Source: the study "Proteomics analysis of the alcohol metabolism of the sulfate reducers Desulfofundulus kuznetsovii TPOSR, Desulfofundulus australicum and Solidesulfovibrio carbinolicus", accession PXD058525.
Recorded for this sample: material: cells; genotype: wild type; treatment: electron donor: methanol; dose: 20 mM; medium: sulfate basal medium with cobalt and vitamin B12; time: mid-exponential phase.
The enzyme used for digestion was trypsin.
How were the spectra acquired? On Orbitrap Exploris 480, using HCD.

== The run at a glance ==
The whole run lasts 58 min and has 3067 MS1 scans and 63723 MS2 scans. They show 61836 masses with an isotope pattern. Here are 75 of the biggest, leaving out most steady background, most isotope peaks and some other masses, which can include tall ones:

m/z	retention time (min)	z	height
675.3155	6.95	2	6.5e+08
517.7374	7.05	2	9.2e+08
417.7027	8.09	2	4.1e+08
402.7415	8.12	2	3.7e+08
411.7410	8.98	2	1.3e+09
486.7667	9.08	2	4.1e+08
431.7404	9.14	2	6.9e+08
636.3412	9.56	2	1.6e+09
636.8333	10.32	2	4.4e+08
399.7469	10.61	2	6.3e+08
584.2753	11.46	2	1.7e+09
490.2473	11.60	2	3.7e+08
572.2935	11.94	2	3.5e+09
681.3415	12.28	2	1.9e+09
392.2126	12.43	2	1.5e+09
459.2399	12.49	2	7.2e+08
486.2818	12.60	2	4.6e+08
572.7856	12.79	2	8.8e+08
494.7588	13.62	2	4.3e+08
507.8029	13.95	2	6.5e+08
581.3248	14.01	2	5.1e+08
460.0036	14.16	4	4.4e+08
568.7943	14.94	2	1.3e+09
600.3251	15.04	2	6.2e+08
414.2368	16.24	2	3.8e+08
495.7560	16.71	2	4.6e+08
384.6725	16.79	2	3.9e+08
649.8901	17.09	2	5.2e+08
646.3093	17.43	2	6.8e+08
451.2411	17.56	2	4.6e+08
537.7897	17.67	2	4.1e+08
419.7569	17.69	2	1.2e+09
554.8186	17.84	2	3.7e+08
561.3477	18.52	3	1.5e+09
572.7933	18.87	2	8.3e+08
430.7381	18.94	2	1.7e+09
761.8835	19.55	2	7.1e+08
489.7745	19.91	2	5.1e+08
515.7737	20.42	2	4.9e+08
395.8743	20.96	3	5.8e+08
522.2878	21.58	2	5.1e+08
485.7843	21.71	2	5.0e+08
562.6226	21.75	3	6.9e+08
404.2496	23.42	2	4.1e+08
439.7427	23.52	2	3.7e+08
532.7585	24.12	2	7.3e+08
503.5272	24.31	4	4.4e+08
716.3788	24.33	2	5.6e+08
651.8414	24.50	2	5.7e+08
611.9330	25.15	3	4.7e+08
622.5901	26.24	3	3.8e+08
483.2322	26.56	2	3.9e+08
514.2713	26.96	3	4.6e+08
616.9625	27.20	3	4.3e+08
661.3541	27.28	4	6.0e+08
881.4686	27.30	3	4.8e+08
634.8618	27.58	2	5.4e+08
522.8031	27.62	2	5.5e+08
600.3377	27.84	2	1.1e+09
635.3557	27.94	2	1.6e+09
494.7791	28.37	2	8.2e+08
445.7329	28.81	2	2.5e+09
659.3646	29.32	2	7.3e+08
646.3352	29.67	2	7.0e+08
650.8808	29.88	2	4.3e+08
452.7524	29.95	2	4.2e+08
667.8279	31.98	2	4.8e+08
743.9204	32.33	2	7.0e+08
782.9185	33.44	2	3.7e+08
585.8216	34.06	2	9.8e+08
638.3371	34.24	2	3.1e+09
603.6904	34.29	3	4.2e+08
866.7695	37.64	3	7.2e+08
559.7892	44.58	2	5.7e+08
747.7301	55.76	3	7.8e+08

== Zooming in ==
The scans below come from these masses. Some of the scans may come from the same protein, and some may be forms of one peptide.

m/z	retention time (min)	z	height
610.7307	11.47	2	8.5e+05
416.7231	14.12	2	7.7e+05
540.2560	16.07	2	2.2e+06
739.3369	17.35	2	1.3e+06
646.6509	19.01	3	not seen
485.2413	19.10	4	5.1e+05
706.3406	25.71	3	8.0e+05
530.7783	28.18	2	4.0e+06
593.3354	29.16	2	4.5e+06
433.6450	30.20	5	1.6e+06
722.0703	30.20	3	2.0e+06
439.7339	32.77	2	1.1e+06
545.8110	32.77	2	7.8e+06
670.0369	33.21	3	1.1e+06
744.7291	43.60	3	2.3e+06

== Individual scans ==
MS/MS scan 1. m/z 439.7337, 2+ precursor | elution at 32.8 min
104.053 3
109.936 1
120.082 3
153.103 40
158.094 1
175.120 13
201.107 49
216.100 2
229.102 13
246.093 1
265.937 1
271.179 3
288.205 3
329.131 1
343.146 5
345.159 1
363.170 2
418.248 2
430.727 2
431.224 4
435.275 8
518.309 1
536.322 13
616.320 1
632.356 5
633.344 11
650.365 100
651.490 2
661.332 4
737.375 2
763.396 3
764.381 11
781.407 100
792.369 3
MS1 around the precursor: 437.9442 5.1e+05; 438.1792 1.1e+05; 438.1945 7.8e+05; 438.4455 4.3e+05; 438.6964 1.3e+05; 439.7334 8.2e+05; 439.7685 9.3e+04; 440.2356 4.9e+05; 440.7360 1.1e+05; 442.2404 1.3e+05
What it could be:
#1 PMNTFLR (prob. 99%)
Protein: Adenylyltransferase (C3Y92_19855, A0A4P6HT71, Solidesulfovibrio carbinolicus)
Peak assignments: 781.407 is y6; 650.365 is y5; 201.107 is a2; 175.120 is y1; 536.322 is y4; 229.102 is b2; 633.344 is y5-NH3; 764.381 is y6-NH3; 435.275 is y3; 632.356 is y5-H2O; 343.146 is b3; 431.224 is parent-NH3++; 763.396 is y6-H2O; 120.082 is immonium F; 271.179 is y2-NH3; 104.053 is immonium M; 288.205 is y2; 418.248 is y3-NH3; 363.170 is NTF internal; 430.727 is parent-H2O++; 216.100 is NT internal; 246.093 is MN internal; 518.309 is y4-H2O; 158.094 is y1-NH3; 345.159 is NTF-H2O internal

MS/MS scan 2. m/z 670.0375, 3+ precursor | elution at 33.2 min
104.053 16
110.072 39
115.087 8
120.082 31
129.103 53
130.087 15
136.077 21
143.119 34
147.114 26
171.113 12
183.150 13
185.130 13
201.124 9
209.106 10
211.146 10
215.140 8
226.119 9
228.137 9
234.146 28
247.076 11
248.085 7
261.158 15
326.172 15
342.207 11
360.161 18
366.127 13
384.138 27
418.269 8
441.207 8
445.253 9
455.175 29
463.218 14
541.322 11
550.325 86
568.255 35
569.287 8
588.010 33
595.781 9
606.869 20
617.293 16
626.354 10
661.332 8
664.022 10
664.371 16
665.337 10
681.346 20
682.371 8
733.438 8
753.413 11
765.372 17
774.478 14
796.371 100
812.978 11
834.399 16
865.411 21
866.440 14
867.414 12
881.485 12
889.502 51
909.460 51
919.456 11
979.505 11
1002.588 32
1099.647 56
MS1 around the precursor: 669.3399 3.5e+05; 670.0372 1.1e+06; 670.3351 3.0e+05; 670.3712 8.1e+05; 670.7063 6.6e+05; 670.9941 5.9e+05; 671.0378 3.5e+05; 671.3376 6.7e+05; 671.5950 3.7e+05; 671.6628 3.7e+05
What it could be:
#1 MDHALLDLPLDDKIALSK (prob. 99%)
Protein: Adenylyltransferase (C3Y92_19855, A0A4P6HT71, Solidesulfovibrio carbinolicus)
Peak assignments: 796.371 is b7; 550.325 is y10++; 1099.647 is y10; 129.103 is y1-H2O; 909.460 is b8; 889.502 is y8; 110.072 is immonium H; 568.255 is b5; 588.010 is y16+++; 1002.588 is y9; 455.175 is b4; 234.146 is y2; 384.138 is b3; 147.114 is y1; 681.346 is b6; 606.869 is y11++; 104.053 is immonium M; 664.371 is y12++; 326.172 is DLP internal; 130.087 is y1-NH3; 774.478 is y7; 183.150 is LP-CO internal; 366.127 is b3-H2O; 185.130 is AL internal; 812.978 is y15++; 541.322 is y10-H2O++; 247.076 is b2; 342.207 is LLD internal; 664.022 is parent-H2O+++; 209.106 is HA internal; 626.354 is y17+++; 211.146 is LP internal; 201.124 is y4-NH3++; 445.253 is y8++; 418.269 is y4

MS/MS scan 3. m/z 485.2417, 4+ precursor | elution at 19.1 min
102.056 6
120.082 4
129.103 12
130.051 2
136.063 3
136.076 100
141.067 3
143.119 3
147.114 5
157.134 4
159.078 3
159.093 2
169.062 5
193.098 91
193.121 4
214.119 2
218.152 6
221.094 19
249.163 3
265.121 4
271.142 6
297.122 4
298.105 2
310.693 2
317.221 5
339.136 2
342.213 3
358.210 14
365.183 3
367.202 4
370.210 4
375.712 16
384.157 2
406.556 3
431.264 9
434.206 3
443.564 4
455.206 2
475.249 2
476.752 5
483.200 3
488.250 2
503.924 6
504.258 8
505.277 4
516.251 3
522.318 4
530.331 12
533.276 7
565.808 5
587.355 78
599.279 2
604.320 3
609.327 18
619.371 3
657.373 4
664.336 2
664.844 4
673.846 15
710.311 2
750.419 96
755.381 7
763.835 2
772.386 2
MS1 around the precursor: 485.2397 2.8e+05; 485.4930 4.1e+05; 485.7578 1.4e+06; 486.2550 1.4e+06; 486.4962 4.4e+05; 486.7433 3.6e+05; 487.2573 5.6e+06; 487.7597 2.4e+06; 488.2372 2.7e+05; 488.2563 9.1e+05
What it could be:
#1 EGELYESPREEPPHLR (prob. 90%)
Protein: Adenylyltransferase (C3Y92_19855, A0A4P6HT71, Solidesulfovibrio carbinolicus)
Peak assignments: 136.076 is immonium Y; 609.327 is y10++; 673.846 is y11++; 504.258 is y12+++ isotope; 755.381 is y12++; 102.056 is a1; 503.924 is y12+++; 565.808 is y9++; 169.062 is b2-H2O; 664.844 is y11-H2O++; 522.318 is y4; 406.556 is y10+++; 619.371 is y5; 159.078 is a2; 298.105 is b3-H2O

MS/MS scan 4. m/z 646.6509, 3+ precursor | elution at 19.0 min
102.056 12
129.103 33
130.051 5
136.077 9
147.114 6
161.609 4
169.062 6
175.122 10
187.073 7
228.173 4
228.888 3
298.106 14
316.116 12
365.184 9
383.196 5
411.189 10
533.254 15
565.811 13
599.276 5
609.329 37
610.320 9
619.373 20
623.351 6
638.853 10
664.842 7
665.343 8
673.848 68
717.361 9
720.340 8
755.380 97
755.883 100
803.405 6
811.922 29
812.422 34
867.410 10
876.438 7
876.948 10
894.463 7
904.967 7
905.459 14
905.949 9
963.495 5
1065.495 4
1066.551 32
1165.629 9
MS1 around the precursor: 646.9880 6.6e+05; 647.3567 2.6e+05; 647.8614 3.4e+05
Same neutral mass as scan 3, at another charge and at about the same time. Shared peaks include that scan's y5, y9++, y10++, y11++ and y12++.
What it could be:
#1 EGELYESPREEPPHLR (prob. 99%)
Protein: Adenylyltransferase (C3Y92_19855, A0A4P6HT71, Solidesulfovibrio carbinolicus)
Peak assignments: 755.883 is y12++ isotope; 755.380 is y12++; 673.848 is y11++; 609.329 is y10++; 812.422 is y13++ isotope; 811.922 is y13++; 619.373 is y5; 298.106 is b3-H2O; 565.811 is y9++; 316.116 is b3; 102.056 is a1; 411.189 is b4-H2O; 876.948 is y14++ isotope; 175.122 is y1; 136.077 is immonium Y; 665.343 is y11-NH3++; 876.438 is y14++; 187.073 is b2; 664.842 is y11-H2O++; 803.405 is y13-NH3++; 169.062 is b2-H2O

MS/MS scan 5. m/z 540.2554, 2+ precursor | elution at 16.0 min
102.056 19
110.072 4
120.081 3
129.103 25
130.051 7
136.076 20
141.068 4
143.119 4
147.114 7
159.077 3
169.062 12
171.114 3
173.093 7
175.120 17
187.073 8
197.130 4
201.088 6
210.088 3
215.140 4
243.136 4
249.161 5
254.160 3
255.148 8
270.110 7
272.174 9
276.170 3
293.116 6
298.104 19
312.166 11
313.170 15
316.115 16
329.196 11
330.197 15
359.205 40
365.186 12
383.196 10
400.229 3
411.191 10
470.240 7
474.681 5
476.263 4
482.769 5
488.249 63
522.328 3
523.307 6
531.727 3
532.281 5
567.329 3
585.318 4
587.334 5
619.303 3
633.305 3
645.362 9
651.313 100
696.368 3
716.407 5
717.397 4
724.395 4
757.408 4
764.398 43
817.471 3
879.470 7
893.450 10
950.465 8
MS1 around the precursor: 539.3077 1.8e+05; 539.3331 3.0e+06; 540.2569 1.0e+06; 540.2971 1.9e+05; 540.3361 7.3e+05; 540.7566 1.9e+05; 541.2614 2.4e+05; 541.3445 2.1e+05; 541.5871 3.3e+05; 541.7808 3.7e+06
Against scan 4, the neutral mass is about 858.43 Da lighter. Shared peaks include scan 4's b2, b3 and y1.
What it could be:
#1 EGELYESPR (prob. 99%)
Protein: Adenylyltransferase (C3Y92_19855, A0A4P6HT71, Solidesulfovibrio carbinolicus)
Peak assignments: 651.313 is y5; 488.249 is y4; 764.398 is y6; 359.205 is y3; 136.076 is immonium Y; 102.056 is a1; 298.104 is b3-H2O; 175.120 is y1; 316.115 is b3; 169.062 is b2-H2O; 411.191 is b4-H2O; 893.450 is y7; 272.174 is y2; 187.073 is b2; 950.465 is y8; 255.148 is y2-NH3; 470.240 is y4-H2O; 293.116 is YE internal; 243.136 is EL internal; 215.140 is EL-CO internal; 254.160 is y2-H2O; 633.305 is y5-H2O; 159.077 is a2

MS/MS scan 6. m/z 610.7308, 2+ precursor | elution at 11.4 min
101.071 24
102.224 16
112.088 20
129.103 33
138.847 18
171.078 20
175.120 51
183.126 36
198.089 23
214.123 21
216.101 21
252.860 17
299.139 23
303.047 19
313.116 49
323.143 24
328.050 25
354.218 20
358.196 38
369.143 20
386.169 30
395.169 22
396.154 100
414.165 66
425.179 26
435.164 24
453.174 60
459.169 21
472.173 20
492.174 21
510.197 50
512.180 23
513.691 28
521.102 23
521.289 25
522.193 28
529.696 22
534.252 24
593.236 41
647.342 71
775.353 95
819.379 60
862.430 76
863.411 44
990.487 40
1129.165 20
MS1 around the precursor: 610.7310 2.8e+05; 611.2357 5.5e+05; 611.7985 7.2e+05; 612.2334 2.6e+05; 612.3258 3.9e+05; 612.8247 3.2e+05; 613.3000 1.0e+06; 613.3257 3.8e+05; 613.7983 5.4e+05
What it could be: not identified

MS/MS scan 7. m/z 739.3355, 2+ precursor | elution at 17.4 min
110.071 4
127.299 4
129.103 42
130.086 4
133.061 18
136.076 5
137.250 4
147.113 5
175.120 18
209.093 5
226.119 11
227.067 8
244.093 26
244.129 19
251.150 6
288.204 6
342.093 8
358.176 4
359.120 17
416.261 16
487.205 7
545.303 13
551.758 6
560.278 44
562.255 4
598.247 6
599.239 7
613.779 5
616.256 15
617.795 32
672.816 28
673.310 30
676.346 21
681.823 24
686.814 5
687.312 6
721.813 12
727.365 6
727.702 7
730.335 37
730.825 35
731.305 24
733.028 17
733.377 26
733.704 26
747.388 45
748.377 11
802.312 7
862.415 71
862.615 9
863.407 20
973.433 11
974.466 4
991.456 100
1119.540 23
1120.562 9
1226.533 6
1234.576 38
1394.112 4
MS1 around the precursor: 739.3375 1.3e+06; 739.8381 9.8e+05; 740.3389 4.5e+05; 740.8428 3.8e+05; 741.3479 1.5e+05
What it could be:
#1 DQDKEDAMEQLR (prob. 99%)
Protein: Adenylyltransferase (C3Y92_19855, A0A4P6HT71, Solidesulfovibrio carbinolicus)
Peak assignments: 991.456 is y8; 862.415 is y7; 747.388 is y6; 560.278 is y9++; 1234.576 is y10; 730.335 is parent-H2O++; 730.825 is parent-NH3++; 617.795 is y10++; 673.310 is y11-NH3++; 672.816 is y11-H2O++; 244.093 is b2; 681.823 is y11++; 1119.540 is y9; 676.346 is y5; 244.129 is DK internal; 175.120 is y1; 359.120 is b3; 416.261 is y3; 616.256 is b5; 545.303 is y4; 973.433 is y8-H2O; 227.067 is b2-NH3; 342.093 is b3-NH3; 802.312 is b7; 599.239 is b5-NH3; 598.247 is b5-H2O; 288.204 is y2; 551.758 is y9-NH3++

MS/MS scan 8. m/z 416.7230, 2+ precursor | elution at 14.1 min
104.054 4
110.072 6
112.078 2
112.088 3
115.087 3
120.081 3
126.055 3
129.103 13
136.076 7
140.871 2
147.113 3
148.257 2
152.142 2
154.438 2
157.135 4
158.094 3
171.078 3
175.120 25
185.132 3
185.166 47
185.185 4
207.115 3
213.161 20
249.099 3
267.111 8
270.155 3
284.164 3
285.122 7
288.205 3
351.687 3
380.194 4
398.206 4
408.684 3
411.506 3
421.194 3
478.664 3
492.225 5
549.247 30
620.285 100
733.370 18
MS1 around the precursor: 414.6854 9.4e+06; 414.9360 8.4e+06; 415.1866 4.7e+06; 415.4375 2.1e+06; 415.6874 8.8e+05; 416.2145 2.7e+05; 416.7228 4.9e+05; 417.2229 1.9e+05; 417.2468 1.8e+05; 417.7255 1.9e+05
What it could be:
#1 VLAGAMDR (prob. 99%)
Protein: Adenylyltransferase (C3Y92_19855, A0A4P6HT71, Solidesulfovibrio carbinolicus)
Peak assignments: 620.285 is y6; 185.166 is a2; 549.247 is y5; 175.120 is y1; 213.161 is b2; 733.370 is y7; 492.225 is y4; 104.054 is immonium M; 158.094 is y1-NH3; 112.088 is immonium R-NH3

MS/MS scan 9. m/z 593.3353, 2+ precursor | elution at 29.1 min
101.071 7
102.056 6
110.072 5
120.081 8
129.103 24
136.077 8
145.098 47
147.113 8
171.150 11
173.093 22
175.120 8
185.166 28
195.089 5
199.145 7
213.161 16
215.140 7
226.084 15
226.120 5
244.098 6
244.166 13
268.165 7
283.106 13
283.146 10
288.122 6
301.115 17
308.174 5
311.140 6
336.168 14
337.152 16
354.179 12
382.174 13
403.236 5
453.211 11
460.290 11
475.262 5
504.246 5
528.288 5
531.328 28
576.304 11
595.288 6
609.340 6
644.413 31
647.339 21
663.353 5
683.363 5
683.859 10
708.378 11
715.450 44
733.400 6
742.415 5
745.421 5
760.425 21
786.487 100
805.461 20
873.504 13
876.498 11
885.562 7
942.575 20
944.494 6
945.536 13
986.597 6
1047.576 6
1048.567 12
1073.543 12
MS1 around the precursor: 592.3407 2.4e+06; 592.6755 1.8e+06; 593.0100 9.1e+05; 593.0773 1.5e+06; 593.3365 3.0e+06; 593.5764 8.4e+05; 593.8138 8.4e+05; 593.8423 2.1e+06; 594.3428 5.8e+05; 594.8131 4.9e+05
What it could be:
#1 ENGVAALATAIR (prob. 99%)
Protein: Adenylyltransferase (C3Y92_19855, A0A4P6HT71, Solidesulfovibrio carbinolicus)
Peak assignments: 786.487 is y8; 715.450 is y7; 644.413 is y6; 531.328 is y5; 942.575 is y10; 301.115 is b3; 226.084 is b2-H2O; 283.106 is b3-H2O; 382.174 is b4-H2O; 708.378 is b8-H2O; 453.211 is b5-H2O; 460.290 is y4; 175.120 is y1; 885.562 is y9; 102.056 is a1
Further peaks fit a co-eluting peptide: TATGEIGHLPYDKLIIATGSSPK (4+, m/z 593.08): 147.113 is y1; 173.093 is b2; 244.166 is y2; 576.304 is y6; 647.339 is y7; 760.425 is y8; 873.504 is y9; 986.597 is y10

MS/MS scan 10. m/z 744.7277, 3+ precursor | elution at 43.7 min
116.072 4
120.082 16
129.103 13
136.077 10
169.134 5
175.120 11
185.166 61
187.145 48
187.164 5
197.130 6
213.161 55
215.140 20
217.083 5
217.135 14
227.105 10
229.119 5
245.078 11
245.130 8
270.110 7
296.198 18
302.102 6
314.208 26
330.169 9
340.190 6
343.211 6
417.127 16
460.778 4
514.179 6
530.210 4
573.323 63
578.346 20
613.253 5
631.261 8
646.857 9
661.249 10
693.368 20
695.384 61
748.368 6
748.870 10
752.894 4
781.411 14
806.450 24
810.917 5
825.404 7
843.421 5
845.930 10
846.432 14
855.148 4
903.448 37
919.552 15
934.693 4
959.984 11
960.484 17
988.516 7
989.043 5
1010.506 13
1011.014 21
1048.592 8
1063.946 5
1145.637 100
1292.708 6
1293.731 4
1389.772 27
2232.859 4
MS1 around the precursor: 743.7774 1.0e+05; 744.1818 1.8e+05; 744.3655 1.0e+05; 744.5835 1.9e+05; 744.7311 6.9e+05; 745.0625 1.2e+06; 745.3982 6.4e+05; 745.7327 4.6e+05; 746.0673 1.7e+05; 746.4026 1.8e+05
What it could be:
#1 VLTIDEGDPFPEILDFQKR (prob. 99%)
Protein: Adenylyltransferase (C3Y92_19855, A0A4P6HT71, Solidesulfovibrio carbinolicus)
Peak assignments: 1145.637 is y9; 573.323 is y9++; 695.384 is y11++; 185.166 is a2; 213.161 is b2; 187.145 is LT-CO internal; 903.448 is y15++; 1389.772 is y11; 314.208 is b3; 806.450 is y6; 1011.014 is y17++ isotope; 578.346 is y4; 693.368 is y5; 215.140 is LT internal; 296.198 is b3-H2O; 960.484 is y16++ isotope; 417.127 is DEGD internal; 120.082 is immonium F; 919.552 is y7; 781.411 is y13++; 217.135 is PF-CO internal; 846.432 is y14++ isotope; 1010.506 is y17++; 959.984 is y16++; 175.120 is y1; 245.078 is DE internal; 845.930 is y14++; 227.105 is PE internal; 330.169 is TID internal; 646.857 is y10++; 1048.592 is y8; 245.130 is PF internal; 270.110 is GDP internal; 825.404 is b8-H2O; 1292.708 is y10; 340.190 is PEI internal; 197.130 is LT-H2O internal; 302.102 is DEG internal; 843.421 is b8; 217.083 is DE-CO internal; 229.119 is ID internal; 752.894 is y12++

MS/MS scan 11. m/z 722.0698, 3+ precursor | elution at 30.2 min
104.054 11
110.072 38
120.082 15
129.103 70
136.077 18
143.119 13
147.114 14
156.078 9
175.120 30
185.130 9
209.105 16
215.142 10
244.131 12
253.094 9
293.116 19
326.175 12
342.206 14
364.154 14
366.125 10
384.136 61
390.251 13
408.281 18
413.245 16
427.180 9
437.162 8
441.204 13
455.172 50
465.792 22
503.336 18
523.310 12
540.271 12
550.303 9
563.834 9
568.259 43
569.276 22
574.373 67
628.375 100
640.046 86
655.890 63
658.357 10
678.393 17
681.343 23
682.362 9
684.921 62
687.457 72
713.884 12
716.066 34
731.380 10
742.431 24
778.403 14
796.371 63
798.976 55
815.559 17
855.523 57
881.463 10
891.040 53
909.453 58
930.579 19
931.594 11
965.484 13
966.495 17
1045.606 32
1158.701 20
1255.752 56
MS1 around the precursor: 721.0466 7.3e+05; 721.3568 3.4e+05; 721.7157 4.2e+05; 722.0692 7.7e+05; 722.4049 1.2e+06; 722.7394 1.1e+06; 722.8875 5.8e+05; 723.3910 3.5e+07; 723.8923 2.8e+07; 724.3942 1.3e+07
Compared with scan 2, this peptide measures about 156.10 Da heavier. The peaks in common include that scan's b3, b4, b5, b6, b7 and b8. Shifted by that mass, divided by the ion's charge: scan 2's y2 to 390.251 (y3 here), y4 to 574.373 (y5 here), y7 to 930.579 (y8 here), y8 to 1045.606 (y9 here), y8++ to 523.310 (y9++ here).
What it could be:
#1 MDHALLDLPLDDKIALSKR (prob. 99%)
Protein: Adenylyltransferase (C3Y92_19855, A0A4P6HT71, Solidesulfovibrio carbinolicus)
Peak assignments: 628.375 is y11++; 640.046 is y17+++; 687.457 is y6; 574.373 is y5; 796.371 is b7; 684.921 is y12++; 384.136 is b3; 909.453 is b8; 855.523 is y15++; 1255.752 is y11; 798.976 is y14++; 891.040 is y16++; 455.172 is b4; 568.259 is b5; 110.072 is immonium H; 716.066 is parent-H2O+++; 1045.606 is y9; 175.120 is y1; 742.431 is y13++; 681.343 is b6; 465.792 is y8++; 1158.701 is y10; 930.579 is y8; 503.336 is y4; 408.281 is y7++; 815.559 is y7; 678.393 is y18+++; 413.245 is ALLD internal; 209.105 is HA internal; 342.206 is LLD internal; 441.204 is PLDD internal; 390.251 is y3; 326.175 is DLP internal; 244.131 is DK internal; 523.310 is y9++; 104.054 is immonium M; 366.125 is b3-H2O; 881.463 is a8; 427.180 is a4; 253.094 is DH internal; 185.130 is AL internal; 437.162 is b4-H2O

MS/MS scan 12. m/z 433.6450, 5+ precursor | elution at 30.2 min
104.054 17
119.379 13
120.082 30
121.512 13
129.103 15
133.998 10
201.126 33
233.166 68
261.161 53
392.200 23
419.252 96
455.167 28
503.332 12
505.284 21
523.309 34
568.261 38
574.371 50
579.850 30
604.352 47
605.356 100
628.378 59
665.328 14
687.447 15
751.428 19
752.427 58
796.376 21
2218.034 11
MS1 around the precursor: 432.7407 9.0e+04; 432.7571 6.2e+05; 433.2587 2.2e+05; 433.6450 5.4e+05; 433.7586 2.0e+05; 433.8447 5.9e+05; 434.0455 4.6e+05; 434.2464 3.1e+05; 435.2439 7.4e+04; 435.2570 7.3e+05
Same neutral mass as scan 11, at another charge and at about the same time. The peaks in common include that scan's b4, b5, b7, y4, y5, y6, y9++ and y11++.
What it could be:
#1 MDHALLDLPLDDKIALSKR (prob. 99%)
Protein: Adenylyltransferase (C3Y92_19855, A0A4P6HT71, Solidesulfovibrio carbinolicus)
Peak assignments: 419.252 is y11+++; 628.378 is y11++; 574.371 is y5; 568.261 is b5; 523.309 is y9++; 201.126 is LS internal; 579.850 is y10++; 455.167 is b4; 796.376 is b7; 104.054 is immonium M; 687.447 is y6; 503.332 is y4
Further peaks fit a co-eluting peptide: IFVLGMGK (2+, m/z 432.76): 261.161 is b2; 392.200 is y4; 505.284 is y5; 604.352 is y6; 751.428 is y7

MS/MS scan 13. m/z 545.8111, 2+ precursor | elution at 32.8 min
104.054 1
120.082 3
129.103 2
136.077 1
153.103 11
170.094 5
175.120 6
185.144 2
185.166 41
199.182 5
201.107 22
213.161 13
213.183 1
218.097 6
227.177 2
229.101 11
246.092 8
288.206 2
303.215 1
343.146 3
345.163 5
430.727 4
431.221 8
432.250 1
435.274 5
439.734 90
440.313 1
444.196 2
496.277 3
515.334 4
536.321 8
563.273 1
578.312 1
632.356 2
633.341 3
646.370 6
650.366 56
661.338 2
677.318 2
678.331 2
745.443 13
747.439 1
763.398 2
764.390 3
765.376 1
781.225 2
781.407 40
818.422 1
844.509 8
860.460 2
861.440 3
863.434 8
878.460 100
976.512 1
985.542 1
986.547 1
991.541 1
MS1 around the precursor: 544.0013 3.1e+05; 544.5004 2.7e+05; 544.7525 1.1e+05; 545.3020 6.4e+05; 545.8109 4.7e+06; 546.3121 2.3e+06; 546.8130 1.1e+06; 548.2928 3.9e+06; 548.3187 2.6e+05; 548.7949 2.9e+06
Relative to scan 1, this peptide measures about 212.15 Da heavier. The two peak together, so the shorter may have broken off the longer in the ion source. The peaks in common include that scan's y1, y2, y3, y4, y5 and y6.
What it could be:
#1 VLPMNTFLR (prob. 99%)
Protein: Adenylyltransferase (C3Y92_19855, A0A4P6HT71, Solidesulfovibrio carbinolicus)
Peak assignments: 878.460 is y7; 439.734 is y7++; 650.366 is y5; 185.166 is a2; 781.407 is y6; 201.107 is PM-CO internal; 213.161 is b2; 229.101 is PM internal; 536.321 is y4; 431.221 is y7-NH3++; 175.120 is y1; 435.274 is y3; 430.727 is y7-H2O++; 343.146 is PMN internal; 861.440 is y7-NH3; 633.341 is y5-NH3; 120.082 is immonium F; 496.277 is y8++; 288.206 is y2; 444.196 is PMNT internal; 632.356 is y5-H2O; 763.398 is y6-H2O; 104.054 is immonium M; 991.541 is y8
Further peaks fit a co-eluting peptide: NMVVMGLGLR (2+, m/z 545.30): 246.092 is b2; 345.163 is b3; 515.334 is y5; 646.370 is y6; 745.443 is y7; 844.509 is y8

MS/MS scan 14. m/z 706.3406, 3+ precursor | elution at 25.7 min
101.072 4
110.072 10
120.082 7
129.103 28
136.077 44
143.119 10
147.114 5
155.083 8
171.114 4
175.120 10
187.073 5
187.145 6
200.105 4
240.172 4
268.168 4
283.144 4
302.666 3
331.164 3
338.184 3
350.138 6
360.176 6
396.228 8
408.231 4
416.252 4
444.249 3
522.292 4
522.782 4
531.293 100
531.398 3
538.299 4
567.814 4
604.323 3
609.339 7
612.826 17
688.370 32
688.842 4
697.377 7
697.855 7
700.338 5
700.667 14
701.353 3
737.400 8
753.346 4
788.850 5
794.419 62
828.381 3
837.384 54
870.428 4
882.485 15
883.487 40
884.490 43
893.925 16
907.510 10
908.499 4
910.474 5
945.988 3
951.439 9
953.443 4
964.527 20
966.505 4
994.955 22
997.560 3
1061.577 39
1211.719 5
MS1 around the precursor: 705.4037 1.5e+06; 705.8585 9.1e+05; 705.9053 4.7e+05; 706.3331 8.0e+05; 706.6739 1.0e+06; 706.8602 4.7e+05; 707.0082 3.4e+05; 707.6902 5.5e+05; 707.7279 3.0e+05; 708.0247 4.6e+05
What it could be:
#1 KSDLPAWEQDLDDRSGER (prob. 99%)
Protein: Adenylyltransferase (C3Y92_19855, A0A4P6HT71, Solidesulfovibrio carbinolicus)
Peak assignments: 837.384 is y14++; 994.955 is y17++; 893.925 is y15++; 700.667 is parent-NH3+++; 175.120 is y1; 951.439 is y16++; 360.176 is y6++; 788.850 is y13++; 700.338 is parent-H2O+++; 101.072 is immonium Q; 416.252 is a4; 753.346 is y12++; 331.164 is b3; 302.666 is y5++; 444.249 is b4; 828.381 is y14-H2O++; 604.323 is y5

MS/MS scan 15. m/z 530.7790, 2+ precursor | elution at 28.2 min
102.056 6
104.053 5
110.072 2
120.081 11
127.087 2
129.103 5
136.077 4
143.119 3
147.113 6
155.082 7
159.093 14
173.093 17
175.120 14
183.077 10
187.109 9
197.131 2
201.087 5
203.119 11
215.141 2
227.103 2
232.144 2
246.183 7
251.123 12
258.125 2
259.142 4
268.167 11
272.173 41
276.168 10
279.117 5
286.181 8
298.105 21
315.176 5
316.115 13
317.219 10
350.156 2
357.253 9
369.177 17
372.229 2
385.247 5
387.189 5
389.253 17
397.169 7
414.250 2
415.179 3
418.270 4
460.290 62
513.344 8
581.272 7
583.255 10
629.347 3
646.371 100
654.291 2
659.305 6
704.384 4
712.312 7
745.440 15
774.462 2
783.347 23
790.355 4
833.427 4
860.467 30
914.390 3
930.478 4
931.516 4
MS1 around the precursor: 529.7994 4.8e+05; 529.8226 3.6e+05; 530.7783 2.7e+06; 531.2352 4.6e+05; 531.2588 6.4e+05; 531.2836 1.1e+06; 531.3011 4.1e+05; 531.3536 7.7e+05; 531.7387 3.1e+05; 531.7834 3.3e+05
What it could be:
#1 EADVWAITR (prob. 99%)
Protein: Adenylyltransferase (C3Y92_19855, A0A4P6HT71, Solidesulfovibrio carbinolicus)
Peak assignments: 646.371 is y5; 460.290 is y4; 860.467 is y7; 298.105 is b3-H2O; 173.093 is a2; 389.253 is y3; 745.440 is y6; 175.120 is y1; 159.093 is immonium W; 316.115 is b3; 276.168 is y2; 183.077 is b2-H2O; 583.255 is b5-H2O; 102.056 is a1; 315.176 is y5-NH3++; 201.087 is b2; 259.142 is y2-NH3; 629.347 is y5-NH3; 372.229 is y3-NH3; 215.141 is IT internal; 197.131 is IT-H2O internal; 654.291 is b6-H2O; 258.125 is WA internal
Further peaks fit a co-eluting peptide: FMAMGSFDR (2+, m/z 531.23): 279.117 is b2; 350.156 is b3; 581.272 is y5; 712.312 is y6; 783.347 is y7; 914.390 is y8

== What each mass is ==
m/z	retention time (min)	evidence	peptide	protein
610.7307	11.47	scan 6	unlabelled	-
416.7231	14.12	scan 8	VLAGAMDR	Adenylyltransferase (A0A4P6HT71)
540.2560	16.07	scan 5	EGELYESPR	Adenylyltransferase (A0A4P6HT71)
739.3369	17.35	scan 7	DQDKEDAMEQLR	Adenylyltransferase (A0A4P6HT71)
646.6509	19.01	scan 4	EGELYESPREEPPHLR	Adenylyltransferase (A0A4P6HT71)
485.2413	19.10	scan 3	EGELYESPREEPPHLR	Adenylyltransferase (A0A4P6HT71)
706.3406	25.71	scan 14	KSDLPAWEQDLDDRSGER	Adenylyltransferase (A0A4P6HT71)
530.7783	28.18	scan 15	EADVWAITR	Adenylyltransferase (A0A4P6HT71)
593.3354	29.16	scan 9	ENGVAALATAIR	Adenylyltransferase (A0A4P6HT71)
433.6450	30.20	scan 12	MDHALLDLPLDDKIALSKR	Adenylyltransferase (A0A4P6HT71)
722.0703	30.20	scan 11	MDHALLDLPLDDKIALSKR	Adenylyltransferase (A0A4P6HT71)
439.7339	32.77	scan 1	PMNTFLR	Adenylyltransferase (A0A4P6HT71)
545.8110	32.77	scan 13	VLPMNTFLR	Adenylyltransferase (A0A4P6HT71)
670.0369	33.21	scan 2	MDHALLDLPLDDKIALSK	Adenylyltransferase (A0A4P6HT71)
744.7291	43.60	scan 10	VLTIDEGDPFPEILDFQKR	Adenylyltransferase (A0A4P6HT71)

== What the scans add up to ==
- Scans 1, 2, 3, 4, 5, 7, 8, 9, 10, 11, 12, 13, 14 and 15: 12 peptides of Adenylyltransferase (C3Y92_19855, A0A4P6HT71, Solidesulfovibrio carbinolicus). These scans cover residues 1-27, 63-81, 147-167, 175-190, 199-207, 233-250 and 254-265 of its 270 residues.